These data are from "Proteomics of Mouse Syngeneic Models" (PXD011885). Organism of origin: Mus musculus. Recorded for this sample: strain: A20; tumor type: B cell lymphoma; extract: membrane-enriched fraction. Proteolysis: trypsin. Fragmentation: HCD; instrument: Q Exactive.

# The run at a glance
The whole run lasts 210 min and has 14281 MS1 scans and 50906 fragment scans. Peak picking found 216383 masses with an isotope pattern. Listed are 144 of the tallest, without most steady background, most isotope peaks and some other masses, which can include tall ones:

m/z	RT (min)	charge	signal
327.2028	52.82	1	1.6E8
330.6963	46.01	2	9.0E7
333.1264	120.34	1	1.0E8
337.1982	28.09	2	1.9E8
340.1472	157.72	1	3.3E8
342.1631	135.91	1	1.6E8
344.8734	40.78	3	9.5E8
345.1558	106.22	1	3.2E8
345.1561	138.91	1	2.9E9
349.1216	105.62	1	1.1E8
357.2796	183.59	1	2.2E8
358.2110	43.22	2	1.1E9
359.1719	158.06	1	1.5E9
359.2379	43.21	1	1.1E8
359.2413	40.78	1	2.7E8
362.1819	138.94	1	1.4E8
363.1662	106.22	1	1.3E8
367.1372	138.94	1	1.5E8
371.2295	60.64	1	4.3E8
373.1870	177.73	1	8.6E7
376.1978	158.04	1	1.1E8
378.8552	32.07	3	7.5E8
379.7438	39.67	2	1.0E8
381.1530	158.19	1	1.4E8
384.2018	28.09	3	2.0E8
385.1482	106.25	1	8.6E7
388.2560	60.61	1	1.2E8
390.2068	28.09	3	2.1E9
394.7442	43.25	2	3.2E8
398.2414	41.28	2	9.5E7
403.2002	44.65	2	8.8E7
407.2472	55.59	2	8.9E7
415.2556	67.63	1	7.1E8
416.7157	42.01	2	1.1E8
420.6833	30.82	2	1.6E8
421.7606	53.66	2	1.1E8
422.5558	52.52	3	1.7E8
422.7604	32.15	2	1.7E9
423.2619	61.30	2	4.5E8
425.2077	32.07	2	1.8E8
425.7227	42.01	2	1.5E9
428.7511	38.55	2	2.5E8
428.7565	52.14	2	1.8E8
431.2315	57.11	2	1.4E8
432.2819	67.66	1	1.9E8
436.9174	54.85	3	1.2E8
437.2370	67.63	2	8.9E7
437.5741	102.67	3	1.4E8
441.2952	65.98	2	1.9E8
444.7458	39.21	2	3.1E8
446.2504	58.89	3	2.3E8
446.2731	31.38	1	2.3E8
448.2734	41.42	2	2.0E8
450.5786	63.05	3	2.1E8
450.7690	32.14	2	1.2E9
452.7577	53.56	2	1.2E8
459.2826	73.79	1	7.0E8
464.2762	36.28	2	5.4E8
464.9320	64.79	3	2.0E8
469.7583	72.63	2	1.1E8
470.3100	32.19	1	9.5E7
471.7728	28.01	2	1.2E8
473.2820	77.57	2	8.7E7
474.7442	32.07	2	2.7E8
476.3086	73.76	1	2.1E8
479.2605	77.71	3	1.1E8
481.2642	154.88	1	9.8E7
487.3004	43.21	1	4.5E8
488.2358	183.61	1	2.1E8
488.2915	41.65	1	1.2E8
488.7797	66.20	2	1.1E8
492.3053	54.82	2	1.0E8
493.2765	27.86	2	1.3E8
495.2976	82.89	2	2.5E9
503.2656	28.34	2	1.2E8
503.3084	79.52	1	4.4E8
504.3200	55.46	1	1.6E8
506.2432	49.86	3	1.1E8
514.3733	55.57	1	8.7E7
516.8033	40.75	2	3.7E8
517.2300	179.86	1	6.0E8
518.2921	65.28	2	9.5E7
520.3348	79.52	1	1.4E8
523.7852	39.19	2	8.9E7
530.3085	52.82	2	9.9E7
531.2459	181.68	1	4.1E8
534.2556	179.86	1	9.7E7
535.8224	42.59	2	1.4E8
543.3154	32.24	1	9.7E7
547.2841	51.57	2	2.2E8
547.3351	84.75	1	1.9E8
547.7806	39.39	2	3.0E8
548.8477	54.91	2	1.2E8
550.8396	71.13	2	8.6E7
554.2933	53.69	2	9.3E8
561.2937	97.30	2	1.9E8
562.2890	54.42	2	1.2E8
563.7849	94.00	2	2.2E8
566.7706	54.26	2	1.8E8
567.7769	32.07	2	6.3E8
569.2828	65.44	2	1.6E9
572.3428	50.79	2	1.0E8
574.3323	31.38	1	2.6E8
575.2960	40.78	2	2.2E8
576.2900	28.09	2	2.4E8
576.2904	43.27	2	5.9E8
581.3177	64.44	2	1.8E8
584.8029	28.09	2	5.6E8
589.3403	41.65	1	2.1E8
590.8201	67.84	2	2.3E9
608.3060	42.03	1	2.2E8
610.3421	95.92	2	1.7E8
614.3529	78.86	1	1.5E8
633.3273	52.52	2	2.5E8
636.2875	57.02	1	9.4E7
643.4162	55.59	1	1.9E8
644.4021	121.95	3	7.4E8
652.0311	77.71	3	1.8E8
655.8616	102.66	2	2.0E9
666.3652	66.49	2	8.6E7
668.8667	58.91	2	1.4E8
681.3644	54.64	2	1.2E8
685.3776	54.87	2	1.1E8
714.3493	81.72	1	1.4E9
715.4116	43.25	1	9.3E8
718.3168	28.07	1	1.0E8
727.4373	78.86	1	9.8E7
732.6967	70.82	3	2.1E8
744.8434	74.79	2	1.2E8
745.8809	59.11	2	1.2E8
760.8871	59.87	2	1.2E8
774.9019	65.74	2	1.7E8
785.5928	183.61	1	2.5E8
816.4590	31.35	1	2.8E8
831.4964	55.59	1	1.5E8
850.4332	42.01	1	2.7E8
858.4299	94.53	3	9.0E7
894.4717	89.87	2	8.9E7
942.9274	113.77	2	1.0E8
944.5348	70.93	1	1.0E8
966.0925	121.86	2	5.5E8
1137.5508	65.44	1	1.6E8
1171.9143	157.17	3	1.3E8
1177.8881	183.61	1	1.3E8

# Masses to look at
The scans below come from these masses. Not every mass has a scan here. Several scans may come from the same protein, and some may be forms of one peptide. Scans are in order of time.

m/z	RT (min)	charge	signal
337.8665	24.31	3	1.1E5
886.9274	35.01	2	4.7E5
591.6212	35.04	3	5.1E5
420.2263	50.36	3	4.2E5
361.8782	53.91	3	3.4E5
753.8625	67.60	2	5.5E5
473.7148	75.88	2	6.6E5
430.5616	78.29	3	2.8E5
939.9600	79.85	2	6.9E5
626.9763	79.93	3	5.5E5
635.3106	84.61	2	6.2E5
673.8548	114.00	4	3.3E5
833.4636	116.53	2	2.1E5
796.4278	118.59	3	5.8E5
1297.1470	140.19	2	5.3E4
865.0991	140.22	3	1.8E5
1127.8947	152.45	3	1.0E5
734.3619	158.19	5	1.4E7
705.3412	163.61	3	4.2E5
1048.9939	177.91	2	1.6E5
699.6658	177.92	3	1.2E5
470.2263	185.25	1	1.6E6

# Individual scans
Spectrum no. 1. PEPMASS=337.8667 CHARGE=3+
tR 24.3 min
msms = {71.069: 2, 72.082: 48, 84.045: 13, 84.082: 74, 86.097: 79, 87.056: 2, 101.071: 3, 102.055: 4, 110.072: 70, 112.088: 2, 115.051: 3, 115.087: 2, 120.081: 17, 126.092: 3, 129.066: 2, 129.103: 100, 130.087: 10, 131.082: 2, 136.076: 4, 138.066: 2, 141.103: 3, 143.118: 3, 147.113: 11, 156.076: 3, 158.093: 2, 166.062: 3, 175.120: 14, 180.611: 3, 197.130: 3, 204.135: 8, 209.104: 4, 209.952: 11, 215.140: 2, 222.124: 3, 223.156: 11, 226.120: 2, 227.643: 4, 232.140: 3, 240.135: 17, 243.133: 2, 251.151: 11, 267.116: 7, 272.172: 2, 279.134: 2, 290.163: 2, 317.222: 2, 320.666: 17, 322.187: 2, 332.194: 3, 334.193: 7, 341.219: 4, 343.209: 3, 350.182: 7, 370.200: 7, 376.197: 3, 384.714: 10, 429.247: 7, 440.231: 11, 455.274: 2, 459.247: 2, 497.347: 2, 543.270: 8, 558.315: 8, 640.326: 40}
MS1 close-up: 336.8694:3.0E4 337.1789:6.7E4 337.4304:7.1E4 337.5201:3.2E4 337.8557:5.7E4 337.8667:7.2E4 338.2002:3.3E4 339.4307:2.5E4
Interpretation: HLHAVHIGK (98%)
Protein: Sortilin-related receptor (Sorl1, O88307)
Fragment assignments: imm V 72.082, imm K-NH3 84.082, imm L/I 86.097, imm H 110.072, y(1)-H2O 129.103, y(1)-NH3 130.087, y(1) 147.113, y(2) 204.135, a(2) 223.156, y(4)++ 227.643, b(2) 251.151, y(3) 317.222, internal-LHA 322.187, prec-NH3+++ 332.194, b(3)-H2O 370.200, b(4) 459.247, b(5) 558.315

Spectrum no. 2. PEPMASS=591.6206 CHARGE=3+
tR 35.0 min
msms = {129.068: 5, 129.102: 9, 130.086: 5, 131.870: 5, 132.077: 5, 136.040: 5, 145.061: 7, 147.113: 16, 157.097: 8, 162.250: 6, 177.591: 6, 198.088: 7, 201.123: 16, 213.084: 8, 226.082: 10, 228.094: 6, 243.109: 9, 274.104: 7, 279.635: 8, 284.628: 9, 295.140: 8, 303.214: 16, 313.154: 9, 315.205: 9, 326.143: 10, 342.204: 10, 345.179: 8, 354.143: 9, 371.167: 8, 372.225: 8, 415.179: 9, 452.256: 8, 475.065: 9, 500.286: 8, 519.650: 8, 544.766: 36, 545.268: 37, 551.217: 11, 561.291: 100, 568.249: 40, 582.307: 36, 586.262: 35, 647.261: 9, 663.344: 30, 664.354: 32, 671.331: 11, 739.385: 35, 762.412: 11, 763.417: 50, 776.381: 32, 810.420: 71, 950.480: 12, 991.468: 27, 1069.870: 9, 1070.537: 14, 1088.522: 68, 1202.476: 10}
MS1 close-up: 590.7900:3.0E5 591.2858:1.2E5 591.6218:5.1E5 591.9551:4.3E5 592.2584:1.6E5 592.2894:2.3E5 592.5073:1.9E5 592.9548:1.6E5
Interpretation: NQQNTVPSQSQPTTDK (99%)
Protein: Ankyrin repeat and LEM domain-containing protein 2 (Ankle2, Q6P1H6)
Fragment assignments: y(1)-H2O 129.102, y(1)-NH3 130.086, y(1) 147.113, internal-TV 201.123, b(2)-NH3 226.082, b(2) 243.109, internal-PSQ-H2O 295.140, internal-PSQ 313.154, y(6)++ 345.179, b(3)-NH3 354.143, b(3) 371.167, y(10)++ 544.766, y(10)++ M+1 545.268, y(5) 561.291, b(5)-H2O 568.249, b(5) 586.262, y(6)-H2O 671.331, y(7) 776.381, y(9) 991.468, y(10) 1088.522

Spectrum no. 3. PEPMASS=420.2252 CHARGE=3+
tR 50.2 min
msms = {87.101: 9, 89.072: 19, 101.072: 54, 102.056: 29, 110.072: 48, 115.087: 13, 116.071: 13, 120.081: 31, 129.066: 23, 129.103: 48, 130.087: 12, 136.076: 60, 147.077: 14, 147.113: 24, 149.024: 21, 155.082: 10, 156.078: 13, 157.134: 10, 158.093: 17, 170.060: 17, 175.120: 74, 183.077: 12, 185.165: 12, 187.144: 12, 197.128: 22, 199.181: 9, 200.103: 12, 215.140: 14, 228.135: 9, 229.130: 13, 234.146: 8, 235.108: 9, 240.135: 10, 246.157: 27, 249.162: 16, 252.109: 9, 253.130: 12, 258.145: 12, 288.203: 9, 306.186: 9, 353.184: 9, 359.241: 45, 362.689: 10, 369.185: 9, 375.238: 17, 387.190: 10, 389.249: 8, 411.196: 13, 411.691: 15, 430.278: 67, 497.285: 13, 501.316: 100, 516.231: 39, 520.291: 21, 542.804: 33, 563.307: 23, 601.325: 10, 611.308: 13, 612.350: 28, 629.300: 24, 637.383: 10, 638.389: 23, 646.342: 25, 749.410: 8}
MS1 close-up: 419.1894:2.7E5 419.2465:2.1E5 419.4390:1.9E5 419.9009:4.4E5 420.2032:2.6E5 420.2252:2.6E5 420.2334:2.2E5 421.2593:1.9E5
Interpretation: SSPRDPVMTLR (90%)
Protein: Ankyrin repeat and LEM domain-containing protein 2 (Ankle2, Q6P1H6)
Fragment assignments: a(2) 147.077, y(1)-NH3 158.093, y(1) 175.120, y(2) 288.203, y(3) 389.249, b(4)-NH3 411.196, y(4) 520.291, y(9)++ 542.804
Further peaks fit a co-eluting peptide: KEEELQAALAR, charge 3, m/z 419.90; its peaks: y(2) 246.157, b(2) 258.145, y(3) 359.241, b(3) 387.190, y(4) 430.278, y(5) 501.316, b(4) 516.231

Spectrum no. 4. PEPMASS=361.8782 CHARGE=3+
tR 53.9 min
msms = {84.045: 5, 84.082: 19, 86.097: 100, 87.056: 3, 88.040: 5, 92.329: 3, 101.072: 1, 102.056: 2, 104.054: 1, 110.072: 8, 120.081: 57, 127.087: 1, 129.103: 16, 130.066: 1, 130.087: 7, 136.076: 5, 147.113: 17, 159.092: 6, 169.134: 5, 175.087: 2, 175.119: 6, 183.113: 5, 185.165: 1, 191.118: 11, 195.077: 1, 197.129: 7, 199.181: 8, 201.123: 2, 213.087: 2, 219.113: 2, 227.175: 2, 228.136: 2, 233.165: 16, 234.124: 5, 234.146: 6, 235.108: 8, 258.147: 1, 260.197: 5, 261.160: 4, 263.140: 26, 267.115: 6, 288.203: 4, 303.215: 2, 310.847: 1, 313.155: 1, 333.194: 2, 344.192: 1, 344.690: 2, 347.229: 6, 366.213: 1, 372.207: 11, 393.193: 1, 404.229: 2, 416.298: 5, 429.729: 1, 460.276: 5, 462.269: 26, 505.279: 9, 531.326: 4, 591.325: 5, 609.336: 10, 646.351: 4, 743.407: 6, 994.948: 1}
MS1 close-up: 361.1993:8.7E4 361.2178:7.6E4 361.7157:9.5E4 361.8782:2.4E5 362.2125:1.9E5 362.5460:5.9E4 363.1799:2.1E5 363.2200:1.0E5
Interpretation: LLNPDDLRK (99%)
Protein: Ankyrin repeat and LEM domain-containing protein 2 (Ankle2, Q6P1H6)
Fragment assignments: imm K-NH3 84.082, imm L/I 86.097, imm N 87.056, imm D 88.040, y(1)-H2O 129.103, y(1)-NH3 130.087, y(1) 147.113, a(2) 199.181, b(2) 227.175, y(2) 303.215, y(6)++ 372.207, y(3) 416.298, y(4) 531.326, y(5) 646.351, y(6) 743.407

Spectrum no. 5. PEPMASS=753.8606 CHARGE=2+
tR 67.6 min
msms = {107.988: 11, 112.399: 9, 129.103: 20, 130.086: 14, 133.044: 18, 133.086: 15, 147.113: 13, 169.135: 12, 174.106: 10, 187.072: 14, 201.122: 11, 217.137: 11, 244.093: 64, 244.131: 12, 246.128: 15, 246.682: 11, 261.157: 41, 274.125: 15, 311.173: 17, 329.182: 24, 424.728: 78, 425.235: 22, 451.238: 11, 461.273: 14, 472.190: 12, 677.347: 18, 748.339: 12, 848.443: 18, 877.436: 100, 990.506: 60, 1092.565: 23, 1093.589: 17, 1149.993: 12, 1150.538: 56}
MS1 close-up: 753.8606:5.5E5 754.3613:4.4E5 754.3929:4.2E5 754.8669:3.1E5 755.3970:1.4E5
Interpretation: ADGLC(cam)LAESETVNK (99%)
Protein: Ankyrin repeat and LEM domain-containing protein 2 (Ankle2, Q6P1H6)
Fragment assignments: y(1)-H2O 129.103, y(1)-NH3 130.086, imm C(cam) 133.044, y(1) 147.113, b(2) 187.072, internal-TV 201.122, b(3) 244.093, y(2)-NH3 244.131, internal-LC(cam)-CO 246.128, y(2) 261.157, internal-LC(cam) 274.125, y(4) 461.273, y(6) 677.347, y(8) 877.436, y(9) 990.506, y(10) 1150.538

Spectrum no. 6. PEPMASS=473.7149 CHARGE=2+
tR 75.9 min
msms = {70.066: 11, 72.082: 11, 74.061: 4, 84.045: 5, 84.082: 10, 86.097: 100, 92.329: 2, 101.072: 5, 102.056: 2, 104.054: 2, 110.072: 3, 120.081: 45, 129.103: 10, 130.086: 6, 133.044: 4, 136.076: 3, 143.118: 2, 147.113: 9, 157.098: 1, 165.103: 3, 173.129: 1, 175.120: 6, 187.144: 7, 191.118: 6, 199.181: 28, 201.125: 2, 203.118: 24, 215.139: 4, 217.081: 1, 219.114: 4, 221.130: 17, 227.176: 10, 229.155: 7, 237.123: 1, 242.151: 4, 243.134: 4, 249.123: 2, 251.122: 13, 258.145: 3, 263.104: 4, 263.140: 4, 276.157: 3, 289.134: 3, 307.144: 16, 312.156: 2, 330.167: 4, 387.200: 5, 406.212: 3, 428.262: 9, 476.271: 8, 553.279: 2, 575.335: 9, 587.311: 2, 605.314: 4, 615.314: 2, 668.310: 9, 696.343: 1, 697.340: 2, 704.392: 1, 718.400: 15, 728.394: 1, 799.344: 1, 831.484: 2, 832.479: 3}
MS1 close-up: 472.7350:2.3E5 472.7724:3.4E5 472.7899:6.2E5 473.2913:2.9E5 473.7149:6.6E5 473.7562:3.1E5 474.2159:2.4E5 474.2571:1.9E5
Interpretation: FMDFVC(cam)K (99%)
Protein: Sortilin-related receptor (Sorl1, O88307)
Fragment assignments: imm V 72.082, imm K-NH3 84.082, imm M 104.054, imm F 120.081, y(1)-H2O 129.103, y(1)-NH3 130.086, imm C(cam) 133.044, y(1) 147.113, a(2) 251.122, y(2)-H2O 289.134, y(2) 307.144, y(3) 406.212, y(4) 553.279, y(5) 668.310, y(6) 799.344

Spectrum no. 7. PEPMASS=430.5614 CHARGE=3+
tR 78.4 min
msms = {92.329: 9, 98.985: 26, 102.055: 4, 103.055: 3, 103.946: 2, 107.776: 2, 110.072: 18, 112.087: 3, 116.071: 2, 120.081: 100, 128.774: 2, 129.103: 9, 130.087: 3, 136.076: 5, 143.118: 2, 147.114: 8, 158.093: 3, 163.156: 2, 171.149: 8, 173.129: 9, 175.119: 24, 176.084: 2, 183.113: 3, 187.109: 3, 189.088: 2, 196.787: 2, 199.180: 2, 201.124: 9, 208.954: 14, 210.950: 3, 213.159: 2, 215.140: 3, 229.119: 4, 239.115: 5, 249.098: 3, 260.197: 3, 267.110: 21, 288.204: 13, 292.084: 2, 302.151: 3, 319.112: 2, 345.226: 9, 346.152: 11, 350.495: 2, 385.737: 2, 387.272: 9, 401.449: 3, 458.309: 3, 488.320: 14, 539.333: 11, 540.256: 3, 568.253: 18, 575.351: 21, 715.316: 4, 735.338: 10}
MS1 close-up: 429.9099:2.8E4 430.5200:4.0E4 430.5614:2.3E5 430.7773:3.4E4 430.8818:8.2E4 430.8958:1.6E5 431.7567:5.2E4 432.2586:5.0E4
Interpretation: HEPFGFSTVLR (99%)
Protein: Sortilin-related receptor (Sorl1, O88307)
Fragment assignments: imm E 102.055, imm H 110.072, imm R-NH3 112.087, imm F 120.081, y(1)-NH3 158.093, internal-TV-CO 173.129, y(1) 175.119, internal-TV-H2O 183.113, internal-ST 189.088, internal-TV 201.124, internal-VL 213.159, a(2) 239.115, b(2)-H2O 249.098, b(2) 267.110, y(2) 288.204, internal-PFG 302.151, b(3)-H2O 346.152, y(3) 387.272, y(4) 488.320, a(5) 540.256, b(5) 568.253, y(5) 575.351, b(6) 715.316

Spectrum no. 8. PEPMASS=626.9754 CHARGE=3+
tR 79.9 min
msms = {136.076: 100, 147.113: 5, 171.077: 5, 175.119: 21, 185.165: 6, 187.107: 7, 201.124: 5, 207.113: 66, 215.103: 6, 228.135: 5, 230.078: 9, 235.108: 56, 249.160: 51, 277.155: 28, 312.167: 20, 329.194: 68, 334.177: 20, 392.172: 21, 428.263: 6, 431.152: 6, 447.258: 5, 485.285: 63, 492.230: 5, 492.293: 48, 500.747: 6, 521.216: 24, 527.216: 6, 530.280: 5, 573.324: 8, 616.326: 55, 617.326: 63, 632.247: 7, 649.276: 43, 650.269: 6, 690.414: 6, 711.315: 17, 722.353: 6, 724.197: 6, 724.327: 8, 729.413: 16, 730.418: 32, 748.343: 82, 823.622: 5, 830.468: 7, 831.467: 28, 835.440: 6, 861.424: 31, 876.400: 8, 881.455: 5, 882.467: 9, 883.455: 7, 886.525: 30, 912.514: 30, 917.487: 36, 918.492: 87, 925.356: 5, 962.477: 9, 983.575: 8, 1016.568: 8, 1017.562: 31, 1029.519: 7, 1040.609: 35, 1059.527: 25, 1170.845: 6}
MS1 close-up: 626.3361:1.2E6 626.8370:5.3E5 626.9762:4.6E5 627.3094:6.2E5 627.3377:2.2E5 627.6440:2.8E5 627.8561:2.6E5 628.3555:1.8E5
Interpretation: YLIGSGDNPTIVQEGC(cam)R (98%)
Protein: Ankyrin repeat and LEM domain-containing protein 2 (Ankle2, Q6P1H6)
Fragment assignments: imm Y 136.076, y(1) 175.119, a(2) 249.160, b(2) 277.155, y(3) 392.172, b(4) 447.258, y(4) 521.216, y(5)-NH3 632.247, y(5) 649.276, y(6) 748.343, y(7) 861.424, y(8) 962.477, y(9) 1059.527
Further peaks fit a co-eluting peptide: AYVSTLMGVPGR, charge 2, m/z 625.84; its peaks: b(2) 235.108, y(3) 329.194, b(3) 334.177, y(4) 428.263, y(5) 485.285, y(6) 616.326, y(7) 729.413, y(9) 917.487

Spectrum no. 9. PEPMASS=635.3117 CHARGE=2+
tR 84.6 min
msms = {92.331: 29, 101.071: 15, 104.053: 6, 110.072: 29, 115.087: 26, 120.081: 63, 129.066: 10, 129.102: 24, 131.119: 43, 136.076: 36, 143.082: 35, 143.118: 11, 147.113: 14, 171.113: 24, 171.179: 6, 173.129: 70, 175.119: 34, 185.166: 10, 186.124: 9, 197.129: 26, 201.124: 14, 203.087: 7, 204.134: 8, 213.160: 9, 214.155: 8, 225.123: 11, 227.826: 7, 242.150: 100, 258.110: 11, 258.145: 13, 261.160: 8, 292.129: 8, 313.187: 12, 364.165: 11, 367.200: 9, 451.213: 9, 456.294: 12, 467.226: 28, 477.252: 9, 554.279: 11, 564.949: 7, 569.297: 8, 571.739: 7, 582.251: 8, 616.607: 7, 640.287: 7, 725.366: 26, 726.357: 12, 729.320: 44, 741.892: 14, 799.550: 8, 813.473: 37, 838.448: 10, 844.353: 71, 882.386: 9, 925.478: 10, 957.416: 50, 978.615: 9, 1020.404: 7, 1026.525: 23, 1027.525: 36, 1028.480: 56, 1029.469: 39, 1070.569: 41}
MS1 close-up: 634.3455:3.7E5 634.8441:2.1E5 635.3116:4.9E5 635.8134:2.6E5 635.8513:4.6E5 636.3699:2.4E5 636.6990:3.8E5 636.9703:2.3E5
Interpretation: AAVALDFDYER (99%)
Protein: Sortilin-related receptor (Sorl1, O88307)
Fragment assignments: a(2) 115.087, imm F 120.081, imm Y 136.076, b(2) 143.082, internal-AV-CO 143.118, internal-AV 171.113, y(1) 175.119, a(3) 214.155, b(3) 242.150, b(4) 313.187, y(3) 467.226, y(4) 582.251, y(5) 729.320, y(6) 844.353, y(8) 1028.480
Further peaks fit a co-eluting peptide: IQTSITFLC(cam)GK, charge 2, m/z 634.34; its peaks: y(1) 147.113, y(2) 204.134, y(3) 364.165, y(4) 477.252, y(6) 725.366, y(7) 838.448, y(8) 925.478, y(9) 1026.525

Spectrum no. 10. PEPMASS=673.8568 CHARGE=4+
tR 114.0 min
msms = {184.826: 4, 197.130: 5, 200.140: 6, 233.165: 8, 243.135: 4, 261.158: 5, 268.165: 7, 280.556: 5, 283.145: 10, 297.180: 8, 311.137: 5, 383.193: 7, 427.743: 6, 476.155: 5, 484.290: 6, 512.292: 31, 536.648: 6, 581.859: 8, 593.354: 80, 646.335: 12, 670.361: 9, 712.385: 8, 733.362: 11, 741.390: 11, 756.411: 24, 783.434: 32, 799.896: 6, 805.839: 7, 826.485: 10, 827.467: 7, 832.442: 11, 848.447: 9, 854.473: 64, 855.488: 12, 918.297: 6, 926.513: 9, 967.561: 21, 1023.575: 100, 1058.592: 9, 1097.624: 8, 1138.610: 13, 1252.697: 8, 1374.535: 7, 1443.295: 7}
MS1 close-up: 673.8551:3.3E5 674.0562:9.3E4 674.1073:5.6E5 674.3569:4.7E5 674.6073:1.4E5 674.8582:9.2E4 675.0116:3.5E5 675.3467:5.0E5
Interpretation: LDRDVLAALEC(cam)ANIDPGLYPAIHR (90%)
Protein: Ankyrin repeat and LEM domain-containing protein 2 (Ankle2, Q6P1H6)
Fragment assignments: internal-LE 243.135, internal-PGL 268.165, y(5)++ 297.180, internal-IDPG 383.193, b(8)++ 427.743, b(9)++ 484.290, y(9)++ 512.292, y(5) 593.354, b(6) 712.385, y(6) 756.411, b(7) 783.434, a(8) 826.485, b(8) 854.473, y(8) 926.513, b(9) 967.561, y(9) 1023.575, y(10) 1138.610

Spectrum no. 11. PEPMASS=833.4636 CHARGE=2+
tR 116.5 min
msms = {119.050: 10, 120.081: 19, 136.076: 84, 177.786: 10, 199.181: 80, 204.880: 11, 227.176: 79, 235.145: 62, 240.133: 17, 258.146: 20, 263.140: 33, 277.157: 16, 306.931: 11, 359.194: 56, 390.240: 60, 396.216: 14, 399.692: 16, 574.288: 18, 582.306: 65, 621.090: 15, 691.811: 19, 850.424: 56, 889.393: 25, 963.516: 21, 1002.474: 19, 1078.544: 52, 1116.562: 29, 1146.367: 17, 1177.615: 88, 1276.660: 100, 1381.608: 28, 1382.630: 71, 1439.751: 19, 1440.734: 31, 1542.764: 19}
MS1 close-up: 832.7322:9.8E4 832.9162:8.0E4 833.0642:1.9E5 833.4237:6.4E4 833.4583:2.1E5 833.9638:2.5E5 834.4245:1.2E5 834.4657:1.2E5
Interpretation: ILYVVDLYLNTPDK (99%)
Protein: Ankyrin repeat and LEM domain-containing protein 2 (Ankle2, Q6P1H6)
Fragment assignments: imm Y 136.076, a(2) 199.181, b(2) 227.176, internal-YV-CO 235.145, internal-YV 263.140, internal-LY 277.157, y(3) 359.194, b(3) 390.240, y(5) 574.288, y(7) 850.424, y(8) 963.516, y(9) 1078.544, y(10) 1177.615, y(12) 1439.751

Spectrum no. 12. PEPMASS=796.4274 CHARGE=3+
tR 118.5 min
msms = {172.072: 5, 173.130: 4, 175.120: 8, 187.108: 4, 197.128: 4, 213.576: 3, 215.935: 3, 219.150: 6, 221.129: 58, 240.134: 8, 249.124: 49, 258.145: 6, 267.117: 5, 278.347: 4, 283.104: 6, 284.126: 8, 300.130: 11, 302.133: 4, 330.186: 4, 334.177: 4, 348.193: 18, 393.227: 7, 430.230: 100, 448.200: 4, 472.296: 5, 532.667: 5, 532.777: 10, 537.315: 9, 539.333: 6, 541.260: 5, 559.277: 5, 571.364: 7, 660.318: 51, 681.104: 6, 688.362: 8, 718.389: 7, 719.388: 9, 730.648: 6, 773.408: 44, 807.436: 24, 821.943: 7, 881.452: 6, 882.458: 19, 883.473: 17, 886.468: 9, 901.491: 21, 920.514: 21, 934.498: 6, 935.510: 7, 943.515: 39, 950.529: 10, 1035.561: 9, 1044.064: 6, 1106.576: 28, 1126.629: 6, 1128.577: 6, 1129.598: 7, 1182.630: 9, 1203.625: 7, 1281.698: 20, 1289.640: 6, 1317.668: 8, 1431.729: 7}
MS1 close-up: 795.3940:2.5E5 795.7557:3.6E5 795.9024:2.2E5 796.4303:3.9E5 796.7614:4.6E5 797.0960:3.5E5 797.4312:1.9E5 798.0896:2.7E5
Interpretation: TFVFSEKPVFVYGLLTEPGEK (99%)
Protein: Sortilin-related receptor (Sorl1, O88307)
Fragment assignments: internal-PV 197.128, a(2) 221.129, b(2) 249.124, y(2)-H2O 258.145, internal-EPG 284.126, b(3)-H2O 330.186, internal-VFS 334.177, b(3) 348.193, y(4) 430.230, internal-KPVF 472.296, y(5)-H2O 541.260, y(5) 559.277, y(6) 660.318, y(7) 773.408, y(9) 943.515, b(9) 1035.561, y(10) 1106.576, b(10) 1182.630, b(11) 1281.698

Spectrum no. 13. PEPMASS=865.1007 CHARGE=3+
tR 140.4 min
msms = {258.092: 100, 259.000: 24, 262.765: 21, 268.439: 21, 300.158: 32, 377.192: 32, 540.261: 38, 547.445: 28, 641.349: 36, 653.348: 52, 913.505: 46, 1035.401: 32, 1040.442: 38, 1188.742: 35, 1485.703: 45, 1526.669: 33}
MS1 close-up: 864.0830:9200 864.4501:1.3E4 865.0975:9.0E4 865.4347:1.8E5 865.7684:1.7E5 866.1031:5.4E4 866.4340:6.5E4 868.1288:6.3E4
Interpretation: LEGELVPC(cam)PLAEENEFILYAMR (90%)
Protein: Sortilin-related receptor (Sorl1, O88307)
Fragment assignments: internal-PC(cam) 258.092, b(3) 300.158, y(3) 377.192, y(4) 540.261, b(6) 641.349, y(5) 653.348, y(7) 913.505, y(12) 1485.703

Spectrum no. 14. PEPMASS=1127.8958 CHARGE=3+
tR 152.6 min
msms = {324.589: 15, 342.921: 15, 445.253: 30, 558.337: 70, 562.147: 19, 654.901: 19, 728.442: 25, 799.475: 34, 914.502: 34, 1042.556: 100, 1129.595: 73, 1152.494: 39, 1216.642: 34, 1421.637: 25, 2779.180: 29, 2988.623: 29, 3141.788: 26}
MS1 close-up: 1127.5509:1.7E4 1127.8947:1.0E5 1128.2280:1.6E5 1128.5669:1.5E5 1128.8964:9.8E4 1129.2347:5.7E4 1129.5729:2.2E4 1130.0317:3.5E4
Interpretation: C(cam)LFGSQIC(cam)GEPAVLLYDELSSGADAAVIQAAR (90%)
Protein: Sortilin-related receptor (Sorl1, O88307)
Fragment assignments: y(4) 445.253, y(5) 558.337, y(7) 728.442, y(8) 799.475, y(9) 914.502, y(11) 1042.556, y(12) 1129.595, b(10) 1152.494, y(13) 1216.642

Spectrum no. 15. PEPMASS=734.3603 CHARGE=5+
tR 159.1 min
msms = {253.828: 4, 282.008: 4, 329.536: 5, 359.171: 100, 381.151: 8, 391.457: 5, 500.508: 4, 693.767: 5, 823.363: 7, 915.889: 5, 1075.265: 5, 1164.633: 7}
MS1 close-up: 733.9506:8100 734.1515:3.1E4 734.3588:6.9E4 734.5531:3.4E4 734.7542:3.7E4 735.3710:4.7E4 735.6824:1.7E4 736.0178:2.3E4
Interpretation: SQEMLQN(deam)QFIGEDTRLNINSSPDEHEPLLRR (15%); alternatively SQEMLQNQFIGEDTRLN(deam)INSSPDEHEPLLRR (10%); alternatively SQEMLQNQFIGEDTRLNIN(deam)SSPDEHEPLLRR (10%)
Protein: Bone morphogenetic protein receptor type-2 (Bmpr2, O35607), if the peptide is right
Fragment assignments under the best match: y(9) 1164.633

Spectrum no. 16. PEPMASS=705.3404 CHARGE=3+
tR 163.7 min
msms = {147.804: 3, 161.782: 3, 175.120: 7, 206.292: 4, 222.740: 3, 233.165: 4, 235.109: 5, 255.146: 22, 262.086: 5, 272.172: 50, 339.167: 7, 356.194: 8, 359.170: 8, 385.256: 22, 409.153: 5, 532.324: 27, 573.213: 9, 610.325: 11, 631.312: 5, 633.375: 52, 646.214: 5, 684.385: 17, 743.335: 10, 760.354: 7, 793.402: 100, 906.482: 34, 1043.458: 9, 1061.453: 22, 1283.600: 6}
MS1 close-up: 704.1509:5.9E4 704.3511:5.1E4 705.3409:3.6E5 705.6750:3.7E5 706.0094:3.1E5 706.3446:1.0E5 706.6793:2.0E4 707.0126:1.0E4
Interpretation: QNLFQEADDFLC(cam)TFLPR (99%)
Protein: Proteasome activator complex subunit 2 (Psme2, P97372)
Fragment assignments: y(1) 175.120, y(2)-NH3 255.146, internal-C(cam)T 262.086, y(2) 272.172, b(3)-NH3 339.167, b(3) 356.194, y(3) 385.256, internal-C(cam)TF 409.153, y(4) 532.324, b(5) 631.312, y(5) 633.375, b(6)-NH3 743.335, b(6) 760.354, y(6) 793.402, y(7) 906.482, b(9)-H2O 1043.458, b(9) 1061.453, y(10) 1283.600

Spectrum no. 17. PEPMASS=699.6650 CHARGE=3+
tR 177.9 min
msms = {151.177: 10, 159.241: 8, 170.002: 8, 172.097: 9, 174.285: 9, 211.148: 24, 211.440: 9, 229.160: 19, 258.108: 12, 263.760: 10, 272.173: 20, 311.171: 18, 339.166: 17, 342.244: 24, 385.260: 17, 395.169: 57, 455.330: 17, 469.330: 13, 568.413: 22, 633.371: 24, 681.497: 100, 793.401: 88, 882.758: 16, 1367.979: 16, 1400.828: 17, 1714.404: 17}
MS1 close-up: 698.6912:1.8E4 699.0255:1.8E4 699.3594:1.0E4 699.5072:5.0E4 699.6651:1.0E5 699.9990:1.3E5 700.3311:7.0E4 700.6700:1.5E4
Compared with scan 16, the neutral mass is about 17.03 Da lighter. The peaks in common include that scan's y(2), y(3), y(5) and y(6). Moved by the same mass: that scan's b(3) to 339.166.
Interpretation: (pyro)-QNLFQEADDFLC(cam)TFLPR (90%)
Protein: Proteasome activator complex subunit 2 (Psme2, P97372)
Fragment assignments: y(2) 272.173, a(3) 311.171, b(3) 339.166, y(3) 385.260, y(5) 633.371, y(6) 793.401

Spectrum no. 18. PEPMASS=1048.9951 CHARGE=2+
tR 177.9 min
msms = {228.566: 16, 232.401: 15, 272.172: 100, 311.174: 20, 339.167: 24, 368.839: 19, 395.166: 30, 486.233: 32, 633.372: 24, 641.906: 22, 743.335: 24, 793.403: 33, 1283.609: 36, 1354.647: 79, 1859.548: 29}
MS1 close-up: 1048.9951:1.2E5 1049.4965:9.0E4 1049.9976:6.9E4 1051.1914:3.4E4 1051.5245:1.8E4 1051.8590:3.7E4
The same neutral mass as scan 17, at another charge and at about the same time. Shared peaks include scan 17's b(3), y(2), y(5) and y(6).
Interpretation: (pyro)-QNLFQEADDFLC(cam)TFLPR (90%)
Protein: Proteasome activator complex subunit 2 (Psme2, P97372)
Fragment assignments: y(2) 272.172, a(3) 311.174, b(3) 339.167, b(4) 486.233, y(5) 633.372, b(6) 743.335, y(6) 793.403, y(10) 1283.609, y(11) 1354.647

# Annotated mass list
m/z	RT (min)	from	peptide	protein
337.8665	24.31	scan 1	HLHAVHIGK	Sorl1
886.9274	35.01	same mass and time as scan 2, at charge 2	NQQNTVPSQSQPTTDK	Ankle2
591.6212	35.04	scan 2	NQQNTVPSQSQPTTDK	Ankle2
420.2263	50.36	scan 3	SSPRDPVMTLR	Ankle2
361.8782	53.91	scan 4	LLNPDDLRK	Ankle2
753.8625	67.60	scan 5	ADGLC(cam)LAESETVNK	Ankle2
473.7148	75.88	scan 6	FMDFVC(cam)K	Sorl1
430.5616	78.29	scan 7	HEPFGFSTVLR	Sorl1
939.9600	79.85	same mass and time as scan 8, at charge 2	YLIGSGDNPTIVQEGC(cam)R	Ankle2
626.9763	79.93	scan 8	YLIGSGDNPTIVQEGC(cam)R	Ankle2
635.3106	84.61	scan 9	AAVALDFDYER	Sorl1
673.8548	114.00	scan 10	LDRDVLAALEC(cam)ANIDPGLYPAIHR	Ankle2
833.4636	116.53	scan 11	ILYVVDLYLNTPDK	Ankle2
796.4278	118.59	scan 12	TFVFSEKPVFVYGLLTEPGEK	Sorl1
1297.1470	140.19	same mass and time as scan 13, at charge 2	LEGELVPC(cam)PLAEENEFILYAMR	Sorl1
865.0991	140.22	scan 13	LEGELVPC(cam)PLAEENEFILYAMR	Sorl1
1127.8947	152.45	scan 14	C(cam)LFGSQIC(cam)GEPAVLLYDELSSGADAAVIQAAR	Sorl1
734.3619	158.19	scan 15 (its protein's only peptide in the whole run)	SQEMLQN(deam)QFIGEDTRLNINSSPDEHEPLLRR (only a guess)	Bmpr2, if the peptide is right (rests on one peptide)
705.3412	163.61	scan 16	QNLFQEADDFLC(cam)TFLPR	Psme2
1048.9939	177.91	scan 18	(pyro)-QNLFQEADDFLC(cam)TFLPR	Psme2
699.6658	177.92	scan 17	(pyro)-QNLFQEADDFLC(cam)TFLPR	Psme2
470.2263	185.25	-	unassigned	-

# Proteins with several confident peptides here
- Scans 1, 6, 7, 9, 12, 13 and 14: 7 peptides of Sortilin-related receptor (Sorl1, O88307). These scans cover residues 269-279, 573-593, 745-766, 789-799, 1278-1284, 1938-1946 and 2102-2133 of its 2215 residues.
- Scans 2, 3, 4, 5, 8, 10 and 11: 7 peptides of Ankyrin repeat and LEM domain-containing protein 2 (Ankle2, Q6P1H6). These scans cover residues 76-84, 290-303, 343-359, 404-417, 518-528, 666-681 and 854-877 of its 964 residues.